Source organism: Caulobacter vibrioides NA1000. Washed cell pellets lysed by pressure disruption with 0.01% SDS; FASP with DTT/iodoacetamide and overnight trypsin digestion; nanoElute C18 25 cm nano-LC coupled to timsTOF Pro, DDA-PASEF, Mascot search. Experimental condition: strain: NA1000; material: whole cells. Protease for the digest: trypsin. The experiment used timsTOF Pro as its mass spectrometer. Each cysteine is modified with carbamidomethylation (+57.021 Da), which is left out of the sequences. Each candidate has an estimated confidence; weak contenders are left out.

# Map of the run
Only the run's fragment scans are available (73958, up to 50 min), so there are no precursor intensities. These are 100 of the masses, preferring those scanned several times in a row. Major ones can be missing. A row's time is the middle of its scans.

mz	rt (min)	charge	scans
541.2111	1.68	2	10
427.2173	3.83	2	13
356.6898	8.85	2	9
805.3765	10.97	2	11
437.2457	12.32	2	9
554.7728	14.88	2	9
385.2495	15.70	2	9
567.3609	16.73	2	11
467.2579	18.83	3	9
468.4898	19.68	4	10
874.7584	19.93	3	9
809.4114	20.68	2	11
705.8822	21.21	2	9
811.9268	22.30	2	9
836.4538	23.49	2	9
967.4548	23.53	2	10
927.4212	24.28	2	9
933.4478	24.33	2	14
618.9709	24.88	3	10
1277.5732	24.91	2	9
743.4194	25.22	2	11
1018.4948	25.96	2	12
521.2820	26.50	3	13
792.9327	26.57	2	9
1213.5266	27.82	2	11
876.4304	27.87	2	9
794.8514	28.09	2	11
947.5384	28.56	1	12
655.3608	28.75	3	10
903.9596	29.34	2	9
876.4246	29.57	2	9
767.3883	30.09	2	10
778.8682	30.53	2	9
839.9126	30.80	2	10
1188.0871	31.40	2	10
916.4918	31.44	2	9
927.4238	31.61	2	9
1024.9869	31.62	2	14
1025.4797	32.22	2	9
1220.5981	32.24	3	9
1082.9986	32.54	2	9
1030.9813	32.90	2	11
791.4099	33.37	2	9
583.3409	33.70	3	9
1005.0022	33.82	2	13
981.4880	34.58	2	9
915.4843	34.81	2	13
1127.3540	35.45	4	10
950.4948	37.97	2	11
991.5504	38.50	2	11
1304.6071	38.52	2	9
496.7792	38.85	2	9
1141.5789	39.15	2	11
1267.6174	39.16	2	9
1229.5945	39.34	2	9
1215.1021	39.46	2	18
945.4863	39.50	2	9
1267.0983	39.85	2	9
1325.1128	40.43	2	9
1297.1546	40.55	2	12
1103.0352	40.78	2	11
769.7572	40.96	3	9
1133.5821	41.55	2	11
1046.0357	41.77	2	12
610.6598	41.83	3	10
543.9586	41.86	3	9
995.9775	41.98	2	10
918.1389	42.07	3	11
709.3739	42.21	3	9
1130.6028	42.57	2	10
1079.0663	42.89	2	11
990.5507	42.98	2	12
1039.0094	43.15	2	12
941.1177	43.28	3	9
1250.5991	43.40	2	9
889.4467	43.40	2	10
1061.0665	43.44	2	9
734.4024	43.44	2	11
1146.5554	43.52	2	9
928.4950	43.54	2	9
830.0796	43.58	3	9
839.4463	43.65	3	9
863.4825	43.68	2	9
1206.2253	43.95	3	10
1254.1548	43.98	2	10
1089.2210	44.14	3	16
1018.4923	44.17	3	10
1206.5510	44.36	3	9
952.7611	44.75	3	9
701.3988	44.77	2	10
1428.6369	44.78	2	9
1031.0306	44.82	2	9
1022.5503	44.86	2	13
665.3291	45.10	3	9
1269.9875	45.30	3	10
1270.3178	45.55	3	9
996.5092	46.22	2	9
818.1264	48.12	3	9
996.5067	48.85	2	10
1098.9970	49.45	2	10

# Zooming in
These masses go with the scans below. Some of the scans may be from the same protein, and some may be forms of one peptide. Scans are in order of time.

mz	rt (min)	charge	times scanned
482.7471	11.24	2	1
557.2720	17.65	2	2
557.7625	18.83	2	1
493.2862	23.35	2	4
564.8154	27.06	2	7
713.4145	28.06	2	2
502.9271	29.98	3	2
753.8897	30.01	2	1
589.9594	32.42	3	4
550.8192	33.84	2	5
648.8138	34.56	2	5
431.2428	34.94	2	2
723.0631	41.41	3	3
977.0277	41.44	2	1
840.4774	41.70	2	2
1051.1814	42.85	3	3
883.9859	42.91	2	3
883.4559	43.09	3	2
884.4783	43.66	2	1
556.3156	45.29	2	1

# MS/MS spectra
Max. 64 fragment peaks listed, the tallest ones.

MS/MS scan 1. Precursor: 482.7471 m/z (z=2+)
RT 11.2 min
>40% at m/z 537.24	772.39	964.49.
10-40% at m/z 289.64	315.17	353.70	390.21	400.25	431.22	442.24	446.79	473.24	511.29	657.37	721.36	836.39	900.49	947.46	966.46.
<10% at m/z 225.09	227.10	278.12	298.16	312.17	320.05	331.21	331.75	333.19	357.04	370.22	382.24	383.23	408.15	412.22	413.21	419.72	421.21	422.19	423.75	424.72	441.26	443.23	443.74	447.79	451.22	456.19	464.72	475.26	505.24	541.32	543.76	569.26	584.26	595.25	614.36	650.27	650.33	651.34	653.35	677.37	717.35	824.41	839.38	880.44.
Assigned peaks: 333.19: y_3 +TGR, 390.21: y_4 +G, 537.24: y_5 +M(+15.99), 650.33: y_6 +I, 721.36: y_7 +A, 836.39: y_8 +D, 315.17: b_3 +KDA, 473.24: y_5-CH4SO, 657.37: y_7-CH4SO, 772.39: y_8-CH4SO, 227.10: b_2-NH3, 511.29: b_5-CH4SO, 964.49: precursor
Likeliest peptide: KDAIM(+15.99)GTGR
Reliability: firm, 99%

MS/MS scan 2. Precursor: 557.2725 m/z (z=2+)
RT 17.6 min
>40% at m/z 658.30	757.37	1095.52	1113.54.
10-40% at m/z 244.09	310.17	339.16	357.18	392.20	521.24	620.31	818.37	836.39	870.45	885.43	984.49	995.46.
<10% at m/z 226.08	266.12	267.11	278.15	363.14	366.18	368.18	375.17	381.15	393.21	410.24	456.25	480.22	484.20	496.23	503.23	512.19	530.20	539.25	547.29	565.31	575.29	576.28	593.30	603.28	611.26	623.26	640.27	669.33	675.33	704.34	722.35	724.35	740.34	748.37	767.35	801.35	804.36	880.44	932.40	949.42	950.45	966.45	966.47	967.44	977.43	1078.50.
Assigned peaks: 278.15: y_2 +MK, 392.20: y_3 +N, 521.24: y_4 +E, 658.30: y_5 +H, 757.37: y_6 +V, 870.45: y_7 +L, 984.49: y_8 +N, 244.09: b_2 +EN, 357.18: b_3 +L, 456.25: b_4 +V, 593.30: b_5 +H, 722.35: b_6 +E, 836.39: b_7 +N, 375.17: y_3-NH3, 503.23: y_4-H2O, 740.34: y_6-NH3, 226.08: b_2-H2O, 339.16: b_3-H2O, 575.29: b_5-H2O, 576.28: b_5-NH3, 704.34: b_6-H2O, 818.37: b_7-H2O, 949.42: b_8-H2O, 565.31: a_5, 1113.54: precursor, 267.11: internal-HE, 363.14: internal-HEN-H2O, 366.18: internal-VHE, 381.15: internal-HEN, 480.22: internal-VHEN, 512.19: internal-HENM
Likeliest peptide: ENLVHENMK
Reliability: firm, 99%

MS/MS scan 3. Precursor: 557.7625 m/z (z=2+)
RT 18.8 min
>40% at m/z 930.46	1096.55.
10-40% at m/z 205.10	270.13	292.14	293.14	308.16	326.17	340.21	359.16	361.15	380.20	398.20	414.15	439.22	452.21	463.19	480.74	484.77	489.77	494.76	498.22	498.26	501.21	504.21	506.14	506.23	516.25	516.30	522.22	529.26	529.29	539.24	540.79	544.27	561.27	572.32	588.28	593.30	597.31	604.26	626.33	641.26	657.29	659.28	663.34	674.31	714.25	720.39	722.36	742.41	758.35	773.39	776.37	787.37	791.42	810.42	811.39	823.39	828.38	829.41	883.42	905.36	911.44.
Assigned peaks: none
Likeliest peptide: unknown

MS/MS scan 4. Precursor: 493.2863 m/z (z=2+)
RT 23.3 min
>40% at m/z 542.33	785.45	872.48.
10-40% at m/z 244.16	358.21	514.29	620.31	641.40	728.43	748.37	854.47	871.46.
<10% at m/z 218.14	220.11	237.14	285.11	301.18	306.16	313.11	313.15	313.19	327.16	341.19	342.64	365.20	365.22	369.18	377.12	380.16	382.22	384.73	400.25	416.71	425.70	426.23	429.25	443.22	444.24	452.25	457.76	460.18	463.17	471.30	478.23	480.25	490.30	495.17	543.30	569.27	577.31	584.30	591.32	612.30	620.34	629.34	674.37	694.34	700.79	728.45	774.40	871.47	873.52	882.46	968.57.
Assigned peaks: 244.16: y_2 +PK, 358.21: y_3 +N, 429.25: y_4 +A, 542.33: y_5 +L, 641.40: y_6 +V, 728.43: y_7 +S, 785.45: y_8 +G, 872.48: y_9 +S, 444.24: b_5, 854.47: y_9-H2O, 327.16: b_4-H2O, 426.23: b_5-H2O
Likeliest peptide: ISGSVLANPK
Reliability: firm, 99%

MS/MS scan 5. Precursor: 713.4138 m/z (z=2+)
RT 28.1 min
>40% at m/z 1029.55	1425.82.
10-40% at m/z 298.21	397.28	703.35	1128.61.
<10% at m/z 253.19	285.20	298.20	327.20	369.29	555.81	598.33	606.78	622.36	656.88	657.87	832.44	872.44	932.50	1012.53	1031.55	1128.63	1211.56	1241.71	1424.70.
Assigned peaks: 703.35: y_6, 932.50: y_8 +TK, 1029.55: y_9 +P, 1128.61: y_10 +V, 1241.71: y_11 +I, 656.88: y_12²⁺ +A, 298.21: b_3 +IAI, 397.28: b_4 +V, 1012.53: y_9-NH3, 555.81: y_10-H2O²⁺, 369.29: a_4, 1425.82: precursor, 327.20: internal-PTK
Likeliest peptide: IAIVPTKPMATQR
Reliability: firm, 99%

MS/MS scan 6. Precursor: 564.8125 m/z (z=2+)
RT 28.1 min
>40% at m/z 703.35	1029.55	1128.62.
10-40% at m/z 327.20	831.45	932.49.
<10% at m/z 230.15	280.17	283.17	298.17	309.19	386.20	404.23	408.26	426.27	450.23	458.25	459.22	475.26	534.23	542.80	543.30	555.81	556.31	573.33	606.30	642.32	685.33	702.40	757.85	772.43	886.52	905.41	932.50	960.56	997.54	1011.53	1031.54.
Against scan 5, the neutral mass is about 297.20 Da lighter. Recurring here: that scan's y_6, y_8 and y_9.
Assigned peaks: 404.23: y_3 +TQR, 475.26: y_4 +A, 606.30: y_5 +M, 703.35: y_6 +P, 831.45: y_7 +K, 932.50: y_8 +T, 1029.55: y_9 +P, 298.17: b_3 +VPT, 426.27: b_4 +K, 1011.53: y_9-H2O, 280.17: b_3-H2O, 408.26: b_4-H2O, 555.81: precursor-H2O²⁺, 1128.62: precursor, 230.15: internal-TK, 309.19: internal-PTK-H2O, 327.20: internal-PTK, 556.31: precursor-H2O²⁺ M+1
Likeliest peptide: VPTKPMATQR
Reliability: firm, 99%

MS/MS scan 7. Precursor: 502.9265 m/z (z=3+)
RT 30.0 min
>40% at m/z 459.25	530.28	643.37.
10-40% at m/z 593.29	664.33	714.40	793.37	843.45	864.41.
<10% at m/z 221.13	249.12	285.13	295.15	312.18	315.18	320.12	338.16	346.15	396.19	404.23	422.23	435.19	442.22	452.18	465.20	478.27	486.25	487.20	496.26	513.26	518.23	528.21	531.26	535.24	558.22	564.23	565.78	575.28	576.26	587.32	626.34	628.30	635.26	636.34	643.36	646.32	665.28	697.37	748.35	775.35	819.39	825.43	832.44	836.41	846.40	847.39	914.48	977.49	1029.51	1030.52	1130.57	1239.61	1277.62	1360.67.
Assigned peaks: 312.18: y_2 +HR, 459.25: y_3 +F, 530.28: y_4 +A, 643.37: y_5 +L, 714.40: y_6 +A, 843.45: y_7 +E, 422.23: y_7²⁺, 914.48: y_8 +A, 1029.51: y_9 +D, 1130.57: y_10 +T, 565.78: y_10²⁺, 1277.62: y_11 +F, 478.27: b_4, 593.29: b_5 +D, 664.33: b_6 +A, 793.37: b_7 +E, 864.41: b_8 +A, 977.49: b_9 +L, 295.15: y_2-NH3, 442.22: y_3-NH3, 513.26: y_4-NH3, 626.34: y_5-NH3, 697.37: y_6-NH3, 825.43: y_7-H2O, 1360.67: y_12-H2O, 575.28: b_5-H2O, 646.32: b_6-H2O, 775.35: b_7-H2O, 846.40: b_8-H2O, 847.39: b_8-NH3, 1030.52: b_10-H2O, 636.34: a_6, 836.41: a_8, 221.13: internal-TF-CO, 249.12: internal-TF, 285.13: internal-FH, 435.19: internal-FTDA, 465.20: internal-TFTD
Likeliest peptide: KTFTDAEALAFHR
Reliability: firm, 99%

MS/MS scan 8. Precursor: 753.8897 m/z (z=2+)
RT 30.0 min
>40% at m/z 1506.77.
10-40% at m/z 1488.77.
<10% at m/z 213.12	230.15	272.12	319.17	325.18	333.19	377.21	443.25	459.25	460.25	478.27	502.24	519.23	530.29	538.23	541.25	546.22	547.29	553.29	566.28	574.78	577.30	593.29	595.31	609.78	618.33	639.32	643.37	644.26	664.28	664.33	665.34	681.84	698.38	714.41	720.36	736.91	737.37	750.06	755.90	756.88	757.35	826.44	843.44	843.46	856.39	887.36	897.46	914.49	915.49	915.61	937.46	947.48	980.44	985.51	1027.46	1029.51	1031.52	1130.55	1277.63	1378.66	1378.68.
The same neutral mass as scan 7, in a different charge state and at about the same time. Shared peaks include scan 7's y_4, y_5, y_6, y_7, y_8, y_9, y_10 and y_11.
Assigned peaks: 459.25: y_3 +FHR, 530.29: y_4 +A, 643.37: y_5 +L, 714.41: y_6 +A, 843.44: y_7 +E, 914.49: y_8 +A, 1029.51: y_9 +D, 1130.55: y_10 +T, 1277.63: y_11 +F, 639.32: y_11²⁺, 1378.68: y_12 +T, 230.15: b_2 +KT, 478.27: b_4 +FT, 593.29: b_5 +D, 664.33: b_6 +A, 897.46: y_8-NH3, 213.12: b_2-NH3, 460.25: b_4-H2O, 1031.52: b_10-NH3, 1506.77: precursor, 272.12: internal-AEA
Likeliest peptide: KTFTDAEALAFHR
Reliability: firm, 99%

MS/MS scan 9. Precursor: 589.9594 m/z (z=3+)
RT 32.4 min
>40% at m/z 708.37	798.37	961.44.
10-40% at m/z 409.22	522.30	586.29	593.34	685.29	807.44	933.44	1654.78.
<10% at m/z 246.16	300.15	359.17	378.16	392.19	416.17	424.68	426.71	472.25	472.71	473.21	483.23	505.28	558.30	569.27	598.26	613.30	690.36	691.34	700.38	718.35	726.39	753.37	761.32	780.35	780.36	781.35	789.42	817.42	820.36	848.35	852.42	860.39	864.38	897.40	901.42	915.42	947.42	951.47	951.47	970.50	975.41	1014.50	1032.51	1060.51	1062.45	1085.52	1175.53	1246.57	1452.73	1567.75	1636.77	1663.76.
Assigned peaks: 246.16: y_2 +AR, 409.22: y_3 +Y, 522.30: y_4 +L, 593.34: y_5 +A, 708.37: y_6 +D, 807.44: y_7 +V, 970.50: y_8 +Y, 1085.52: y_9 +D, 1452.73: y_12 +RNP, 1567.75: y_13 +D, 1654.78: y_14 +S, 472.25: b_4, 586.29: b_5 +N, 798.37: b_7 +PD, 961.44: b_8 +Y, 1060.51: b_9 +V, 1175.53: b_10 +D, 1246.57: b_11 +A, 392.19: y_3-NH3, 505.28: y_4-NH3, 690.36: y_6-H2O, 691.34: y_6-NH3, 789.42: y_7-H2O, 718.35: y_12-NH3²⁺, 1636.77: y_14-H2O, 569.27: b_5-NH3, 780.36: b_7-H2O, 781.35: b_7-NH3, 558.30: a_5, 933.44: a_8, 1032.51: a_9, 300.15: internal-DAL, 359.17: internal-SDR, 378.16: internal-DYV, 473.21: internal-SDRN, 483.23: internal-DRNP
Likeliest peptide: LSDRNPDYVDALYAR
Reliability: firm, 99%

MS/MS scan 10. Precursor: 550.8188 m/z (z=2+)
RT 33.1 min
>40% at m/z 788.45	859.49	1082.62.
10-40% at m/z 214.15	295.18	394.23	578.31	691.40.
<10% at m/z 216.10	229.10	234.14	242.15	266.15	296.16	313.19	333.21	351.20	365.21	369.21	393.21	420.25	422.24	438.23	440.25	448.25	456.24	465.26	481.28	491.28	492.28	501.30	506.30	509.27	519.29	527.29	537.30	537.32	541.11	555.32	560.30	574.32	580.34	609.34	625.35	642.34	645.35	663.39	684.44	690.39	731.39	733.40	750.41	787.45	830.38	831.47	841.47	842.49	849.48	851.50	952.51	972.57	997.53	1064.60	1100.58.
Assigned peaks: 234.14: y_2 +SK, 333.21: y_3 +V, 420.25: y_4 +S, 491.28: y_5 +A, 578.31: y_6 +S, 691.40: y_7 +L, 788.45: y_8 +P, 859.49: y_9 +A, 972.57: y_10 +I, 242.15: b_2 +QI, 313.19: b_3 +A, 560.30: y_6-H2O, 841.47: y_9-H2O, 295.18: b_3-H2O, 296.16: b_3-NH3, 393.21: b_4-NH3, 506.30: b_5-NH3, 663.39: b_7-H2O, 750.41: b_8-H2O, 849.48: b_9-H2O, 214.15: a_2, 369.21: internal-APLS, 456.24: internal-PLSAS, 555.32: internal-PLSASV
Likeliest peptide: QIAPLSASVSK
Reliability: firm, 99%

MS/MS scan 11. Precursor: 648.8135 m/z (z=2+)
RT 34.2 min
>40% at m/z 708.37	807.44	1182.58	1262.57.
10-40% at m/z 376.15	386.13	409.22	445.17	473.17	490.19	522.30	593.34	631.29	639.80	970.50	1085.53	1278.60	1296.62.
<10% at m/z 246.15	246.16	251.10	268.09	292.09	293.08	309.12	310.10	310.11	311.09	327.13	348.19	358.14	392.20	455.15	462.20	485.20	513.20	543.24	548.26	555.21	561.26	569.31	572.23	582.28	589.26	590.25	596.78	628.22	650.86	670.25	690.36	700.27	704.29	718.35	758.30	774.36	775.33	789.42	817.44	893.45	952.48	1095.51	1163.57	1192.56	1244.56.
Compared with scan 9, the neutral mass is about 471.24 Da lighter. Shared peaks include that scan's y_2, y_3, y_4, y_5, y_6, y_7, y_8 and y_9. Moved by the same mass: that scan's b_7 to 327.13 (b_3 here), b_8 to 490.19 (b_4 here), b_9 to 589.26 (b_5 here), b_10 to 704.29 (b_6 here), b_11 to 775.33 (b_7 here).
Assigned peaks: 246.16: y_2 +AR, 409.22: y_3 +Y, 522.30: y_4 +L, 593.34: y_5 +A, 708.37: y_6 +D, 807.44: y_7 +V, 970.50: y_8 +Y, 1085.53: y_9 +D, 1182.58: y_10 +P, 327.13: b_3 +NPD, 490.19: b_4 +Y, 589.26: b_5 +V, 704.29: b_6 +D, 775.33: b_7 +A, 392.20: y_3-NH3, 690.36: y_6-H2O, 789.42: y_7-H2O, 952.48: y_8-H2O, 309.12: b_3-H2O, 310.10: b_3-NH3, 473.17: b_4-NH3, 572.23: b_5-NH3, 758.30: b_7-NH3, 462.20: a_4, 639.80: precursor-H2O²⁺, 1296.62: precursor, 348.19: internal-ALY, 376.15: internal-PDY, 590.25: internal-PDYVD
Likeliest peptide: NPDYVDALYAR
Reliability: firm, 99%

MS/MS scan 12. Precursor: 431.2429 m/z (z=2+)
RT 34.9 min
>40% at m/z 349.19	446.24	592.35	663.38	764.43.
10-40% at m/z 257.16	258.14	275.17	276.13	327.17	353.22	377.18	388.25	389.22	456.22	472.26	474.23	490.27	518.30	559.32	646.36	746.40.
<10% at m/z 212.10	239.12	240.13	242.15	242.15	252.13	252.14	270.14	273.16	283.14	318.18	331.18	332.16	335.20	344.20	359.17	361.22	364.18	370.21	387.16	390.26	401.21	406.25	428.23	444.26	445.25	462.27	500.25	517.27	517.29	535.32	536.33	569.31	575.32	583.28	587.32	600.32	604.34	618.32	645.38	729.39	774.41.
Assigned peaks: 275.17: y_2 +QK, 388.25: y_3 +L, 535.32: y_4 +F, 592.35: y_5 +G, 663.38: y_6 +A, 764.43: y_7 +T, 270.14: b_3 +PTA, 327.17: b_4 +G, 474.23: b_5 +F, 587.32: b_6 +L, 257.16: y_2-H2O, 258.14: y_2-NH3, 518.30: y_4-NH3, 575.32: y_5-NH3, 646.36: y_6-NH3, 252.14: b_3-H2O, 456.22: b_5-H2O, 569.31: b_6-H2O, 242.15: a_3, 446.24: a_5, 559.32: a_6, 276.13: internal-AGF, 377.18: internal-TAGF, 389.22: internal-FLQ
Likeliest peptide: PTAGFLQK
Reliability: firm, 99%

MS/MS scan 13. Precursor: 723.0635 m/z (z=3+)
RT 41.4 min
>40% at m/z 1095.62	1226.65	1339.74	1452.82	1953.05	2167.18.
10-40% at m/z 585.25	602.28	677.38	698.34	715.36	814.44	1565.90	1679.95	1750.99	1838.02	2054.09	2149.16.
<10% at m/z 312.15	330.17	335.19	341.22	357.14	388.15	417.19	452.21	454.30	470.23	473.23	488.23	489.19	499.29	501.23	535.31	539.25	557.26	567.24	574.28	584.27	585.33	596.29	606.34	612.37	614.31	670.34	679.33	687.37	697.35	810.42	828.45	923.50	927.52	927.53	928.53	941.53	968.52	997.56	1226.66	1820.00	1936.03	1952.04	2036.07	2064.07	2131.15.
Assigned peaks: 335.19: y_3 +STK, 535.31: y_5 +SI, 606.34: y_6 +A, 677.38: y_7 +A, 814.44: y_8 +H, 927.52: y_9 +I, 1095.62: y_11 +PA, 1226.65: y_12 +M, 1339.74: y_13 +I, 1452.82: y_14 +L, 1565.90: y_15 +I, 1679.95: y_16 +N, 1750.99: y_17 +A, 1838.02: y_18 +S, 1953.05: y_19 +D, 2054.09: y_20 +T, 330.17: b_3 +LTD, 417.19: b_4 +S, 488.23: b_5 +A, 602.28: b_6 +N, 715.36: b_7 +I, 828.45: b_8 +L, 941.53: b_9 +I, 1820.00: y_18-H2O, 1936.03: y_19-NH3, 2036.07: y_20-H2O, 312.15: b_3-H2O, 470.23: b_5-H2O, 584.27: b_6-H2O, 585.25: b_6-NH3, 697.35: b_7-H2O, 698.34: b_7-NH3, 574.28: a_6, 687.37: a_7, 2167.18: precursor, 341.22: internal-NIL, 388.15: internal-DSAN, 454.30: internal-NILI, 928.53: y_9 M+1
Likeliest peptide: LTDSANILIMPAIHAASISTK
Reliability: firm, 99%

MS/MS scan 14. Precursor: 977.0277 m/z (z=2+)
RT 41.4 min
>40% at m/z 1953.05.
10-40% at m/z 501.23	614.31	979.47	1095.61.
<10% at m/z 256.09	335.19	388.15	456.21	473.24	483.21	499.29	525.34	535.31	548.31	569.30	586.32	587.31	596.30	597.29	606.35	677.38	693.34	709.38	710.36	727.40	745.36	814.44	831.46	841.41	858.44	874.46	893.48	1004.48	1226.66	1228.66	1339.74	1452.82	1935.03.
Against scan 13, the neutral mass is about 214.13 Da lighter. Shared peaks include scan 13's y_5, y_6, y_7, y_8, y_11, y_12, y_13 and y_14. Moved by the same mass: that scan's b_6 to 388.15 (b_4 here), b_7 to 501.23 (b_5 here), b_8 to 614.31 (b_6 here), b_9 to 727.40 (b_7 here).
Assigned peaks: 335.19: y_3 +STK, 535.31: y_5 +SI, 606.35: y_6 +A, 677.38: y_7 +A, 814.44: y_8 +H, 1095.61: y_11 +PAI, 548.31: y_11²⁺, 1226.66: y_12 +M, 1339.74: y_13 +I, 1452.82: y_14 +L, 388.15: b_4, 501.23: b_5 +I, 614.31: b_6 +L, 727.40: b_7 +I, 858.44: b_8 +M, 256.09: b_3-H2O, 596.30: b_6-H2O, 597.29: b_6-NH3, 841.41: b_8-NH3, 473.24: a_5, 586.32: a_6, 1953.05: precursor
Likeliest peptide: DSANILIMPAIHAASISTK
Reliability: firm, 99%

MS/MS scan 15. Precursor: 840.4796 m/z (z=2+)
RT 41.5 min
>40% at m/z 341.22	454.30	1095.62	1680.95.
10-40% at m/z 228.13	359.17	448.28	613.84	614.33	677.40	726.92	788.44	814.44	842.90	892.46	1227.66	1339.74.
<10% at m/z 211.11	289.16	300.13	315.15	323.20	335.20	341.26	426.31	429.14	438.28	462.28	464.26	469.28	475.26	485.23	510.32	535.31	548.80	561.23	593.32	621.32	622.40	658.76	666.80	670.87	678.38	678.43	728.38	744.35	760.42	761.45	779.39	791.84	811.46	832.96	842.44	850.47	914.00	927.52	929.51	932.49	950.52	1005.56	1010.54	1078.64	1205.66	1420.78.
Against scan 14, the neutral mass is about 273.10 Da lighter. Recurring here: that scan's y_3, y_5, y_7, y_8, y_11 and y_13. Moved by the same mass: scan 14's b_5 to 228.13 (b_2 here), b_6 to 341.22 (b_3 here), b_7 to 454.30 (b_4 here).
Assigned peaks: 335.20: y_3 +STK, 448.28: y_4 +I, 535.31: y_5 +S, 677.40: y_7 +AA, 814.44: y_8 +H, 927.52: y_9 +I, 1095.62: y_11 +PA, 613.84: y_12²⁺ +M, 1339.74: y_13 +I, 726.92: y_14²⁺ +L, 228.13: b_2 +NI, 341.22: b_3 +L, 454.30: b_4 +I, 211.11: b_2-NH3
Likeliest peptide: NILIMPAIHAASISTK
Reliability: firm, 99%

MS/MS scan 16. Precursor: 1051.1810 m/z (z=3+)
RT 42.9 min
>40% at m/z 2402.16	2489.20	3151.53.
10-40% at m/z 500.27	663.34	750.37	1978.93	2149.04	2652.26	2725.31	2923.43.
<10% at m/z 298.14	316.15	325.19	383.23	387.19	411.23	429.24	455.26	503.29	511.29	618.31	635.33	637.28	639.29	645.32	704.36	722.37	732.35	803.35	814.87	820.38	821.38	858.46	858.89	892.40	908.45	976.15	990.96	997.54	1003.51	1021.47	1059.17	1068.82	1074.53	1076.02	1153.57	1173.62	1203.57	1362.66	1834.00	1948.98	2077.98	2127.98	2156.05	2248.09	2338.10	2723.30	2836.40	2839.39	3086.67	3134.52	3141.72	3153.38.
Assigned peaks: 1978.93: y_18, 2077.98: y_19 +V, 2149.04: y_20 +A, 2248.09: y_21 +V, 2402.16: y_23 +PG, 2489.20: y_24 +S, 2652.26: y_25 +Y, 2723.30: y_26 +A, 2836.40: y_27 +L, 2923.43: y_28 +S, 316.15: b_3 +DLS, 429.24: b_4 +L, 500.27: b_5 +A, 663.34: b_6 +Y, 750.37: b_7 +S, 1003.51: b_10 +PGV, 1074.53: b_11 +A, 1173.62: b_12 +V, 814.87: y_15-NH3²⁺, 298.14: b_3-H2O, 411.23: b_4-H2O, 645.32: b_6-H2O, 732.35: b_7-H2O, 722.37: a_7, 3151.53: precursor, 325.19: internal-PGVA
Likeliest peptide: DLSLAYSPGVAVPVHAIAADPDMAYEYTSK
Reliability: good, 90%

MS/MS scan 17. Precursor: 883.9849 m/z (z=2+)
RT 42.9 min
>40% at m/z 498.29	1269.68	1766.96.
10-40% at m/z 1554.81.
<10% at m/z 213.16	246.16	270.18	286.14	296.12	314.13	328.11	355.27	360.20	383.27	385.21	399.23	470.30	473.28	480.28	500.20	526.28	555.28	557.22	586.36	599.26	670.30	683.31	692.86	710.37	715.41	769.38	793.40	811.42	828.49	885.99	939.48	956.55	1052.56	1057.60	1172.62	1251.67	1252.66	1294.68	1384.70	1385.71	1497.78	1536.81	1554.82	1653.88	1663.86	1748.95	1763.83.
Assigned peaks: 246.16: y_2 +AR, 360.20: y_3 +N, 473.28: y_4 +I, 586.36: y_5 +I, 715.41: y_6 +E, 828.49: y_7 +L, 956.55: y_9 +AG, 1057.60: y_10 +T, 1172.62: y_11 +D, 1269.68: y_12 +P, 1384.70: y_13 +D, 692.86: y_13²⁺, 1497.78: y_14 +L, 1554.81: y_15 +G, 1653.88: y_16 +V, 213.16: b_2 +LV, 270.18: b_3 +G, 383.27: b_4 +L, 498.29: b_5 +D, 710.37: b_7 +PD, 811.42: b_8 +T, 939.48: b_10 +AG, 1052.56: b_11 +L, 1294.68: b_13 +EI, 1251.67: y_12-H2O, 1252.66: y_12-NH3, 1536.81: y_15-H2O, 480.28: b_5-H2O, 793.40: b_8-H2O, 355.27: a_4, 470.30: a_5, 1766.96: precursor, 286.14: internal-GLD, 296.12: internal-PDT-H2O, 314.13: internal-PDT, 328.11: internal-DPD, 385.21: internal-VGLD, 1385.71: y_13 M+1
Likeliest peptide: LVGLDPDTAGLEIINAR
Reliability: firm, 99%

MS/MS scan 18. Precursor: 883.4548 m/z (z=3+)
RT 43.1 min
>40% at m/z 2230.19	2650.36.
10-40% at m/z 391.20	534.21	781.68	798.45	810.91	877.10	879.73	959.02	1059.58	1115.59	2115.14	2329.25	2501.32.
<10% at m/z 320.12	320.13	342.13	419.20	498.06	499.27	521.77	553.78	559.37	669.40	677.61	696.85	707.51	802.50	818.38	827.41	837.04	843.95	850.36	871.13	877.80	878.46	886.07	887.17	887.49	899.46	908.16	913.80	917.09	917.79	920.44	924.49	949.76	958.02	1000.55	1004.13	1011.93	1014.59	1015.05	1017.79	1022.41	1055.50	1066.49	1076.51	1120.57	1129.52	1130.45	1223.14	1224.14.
Assigned peaks: 559.37: y_5, 843.95: y_15²⁺, 958.02: y_17²⁺ +DI, 2115.14: y_19 +SI, 2230.19: y_20 +D, 1115.59: y_20²⁺, 2329.25: y_21 +V, 2501.32: y_23 +GD, 320.12: b_3 +FGD, 419.20: b_4 +V, 534.21: b_5 +D, 818.38: b_15²⁺, 391.20: a_4, 342.13: internal-PDE
Likeliest peptide: FGDVDSIDIEVTTKDPDEIITVVK
Reliability: good, 90%

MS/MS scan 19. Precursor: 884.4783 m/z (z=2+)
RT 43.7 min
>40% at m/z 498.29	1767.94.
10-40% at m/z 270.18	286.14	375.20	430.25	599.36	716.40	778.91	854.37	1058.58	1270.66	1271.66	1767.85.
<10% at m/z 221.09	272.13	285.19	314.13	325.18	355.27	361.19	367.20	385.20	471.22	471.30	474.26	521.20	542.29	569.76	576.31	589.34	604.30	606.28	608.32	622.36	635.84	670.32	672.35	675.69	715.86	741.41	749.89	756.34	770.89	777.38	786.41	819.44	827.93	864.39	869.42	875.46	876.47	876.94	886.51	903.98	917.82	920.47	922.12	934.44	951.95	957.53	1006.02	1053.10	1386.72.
Relative to scan 17, the neutral mass is about 0.99 Da heavier. The peaks in common include that scan's b_3 and b_5. Moved by the same mass: that scan's y_3 to 361.19, y_4 to 474.26, y_6 to 716.40, y_9 to 957.53, y_10 to 1058.58.
Assigned peaks: 361.19: y_3 +N(+0.98)AR, 474.26: y_4 +I, 716.40: y_6 +EI, 886.51: y_8 +GL, 957.53: y_9 +A, 1058.58: y_10 +T, 1270.66: y_12 +PD, 635.84: y_12²⁺, 749.89: y_14²⁺ +LD, 827.93: y_16²⁺ +VG, 270.18: b_3 +LVG, 498.29: b_5 +LD, 875.46: precursor-H2O²⁺, 1767.94: precursor, 286.14: internal-GLD, 1271.66: y_12 M+1
Likeliest peptide: LVGLDPDTAGLEIIN(+0.98)AR
Reliability: good, 90%

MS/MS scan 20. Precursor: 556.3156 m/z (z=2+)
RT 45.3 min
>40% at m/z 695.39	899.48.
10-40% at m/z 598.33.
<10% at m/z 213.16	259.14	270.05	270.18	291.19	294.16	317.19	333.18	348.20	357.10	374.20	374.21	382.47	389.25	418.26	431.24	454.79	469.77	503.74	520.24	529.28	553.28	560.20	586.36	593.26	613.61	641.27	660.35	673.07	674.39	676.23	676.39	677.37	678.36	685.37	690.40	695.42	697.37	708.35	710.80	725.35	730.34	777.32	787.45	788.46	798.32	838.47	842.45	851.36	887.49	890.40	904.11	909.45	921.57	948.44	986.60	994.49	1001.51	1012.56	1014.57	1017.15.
Assigned peaks: 598.33: y_4, 695.39: y_5 +P, 348.20: y_5²⁺, 842.45: y_6 +F, 899.48: y_7 +G, 1012.56: y_8 +L, 213.16: b_2 +VL, 270.18: b_3 +G, 677.37: b_6 +FPY, 678.36: y_5-NH3, 374.21: internal-PYI
Likeliest peptide: VLGFPYIFR
Reliability: firm, 99%

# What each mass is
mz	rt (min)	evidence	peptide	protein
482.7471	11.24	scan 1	KDAIM(+15.99)GTGR	NADP-dependent malic enzyme (A0A0H3CFK2)
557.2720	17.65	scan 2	ENLVHENMK	NADP-dependent malic enzyme (A0A0H3CFK2)
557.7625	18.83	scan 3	unknown	-
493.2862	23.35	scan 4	ISGSVLANPK	NADP-dependent malic enzyme (A0A0H3CFK2)
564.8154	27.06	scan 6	VPTKPMATQR	NADP-dependent malic enzyme (A0A0H3CFK2)
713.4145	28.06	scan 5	IAIVPTKPMATQR	NADP-dependent malic enzyme (A0A0H3CFK2)
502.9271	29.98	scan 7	KTFTDAEALAFHR	NADP-dependent malic enzyme (A0A0H3CFK2)
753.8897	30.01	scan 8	KTFTDAEALAFHR	NADP-dependent malic enzyme (A0A0H3CFK2)
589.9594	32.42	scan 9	LSDRNPDYVDALYAR	NADP-dependent malic enzyme (A0A0H3CFK2)
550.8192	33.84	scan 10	QIAPLSASVSK	NADP-dependent malic enzyme (A0A0H3CFK2)
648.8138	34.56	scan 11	NPDYVDALYAR	NADP-dependent malic enzyme (A0A0H3CFK2)
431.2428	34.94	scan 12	PTAGFLQK	NADP-dependent malic enzyme (A0A0H3CFK2)
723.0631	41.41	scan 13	LTDSANILIMPAIHAASISTK	NADP-dependent malic enzyme (A0A0H3CFK2)
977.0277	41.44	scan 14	DSANILIMPAIHAASISTK	NADP-dependent malic enzyme (A0A0H3CFK2)
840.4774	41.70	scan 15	NILIMPAIHAASISTK	NADP-dependent malic enzyme (A0A0H3CFK2)
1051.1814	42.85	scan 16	DLSLAYSPGVAVPVHAIAADPDMAYEYTSK	NADP-dependent malic enzyme (A0A0H3CFK2)
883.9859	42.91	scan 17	LVGLDPDTAGLEIINAR	NADP-dependent malic enzyme (A0A0H3CFK2)
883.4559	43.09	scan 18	FGDVDSIDIEVTTKDPDEIITVVK	NADP-dependent malic enzyme (A0A0H3CFK2)
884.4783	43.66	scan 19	LVGLDPDTAGLEIIN(+0.98)AR	NADP-dependent malic enzyme (A0A0H3CFK2)
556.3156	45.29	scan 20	VLGFPYIFR	NADP-dependent malic enzyme (A0A0H3CFK2)

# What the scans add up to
- Scans 1, 2, 4, 5, 6, 7, 8, 9, 10, 11, 12, 13, 14, 15, 16, 17, 18, 19 and 20: 17 peptides of NADP-dependent malic enzyme (CCNA_03663, A0A0H3CFK2). These scans cover residues 12-24, 31-73, 111-134, 312-320, 330-338, 435-452, 485-525, 694-714 and 737-747 of its 766 residues.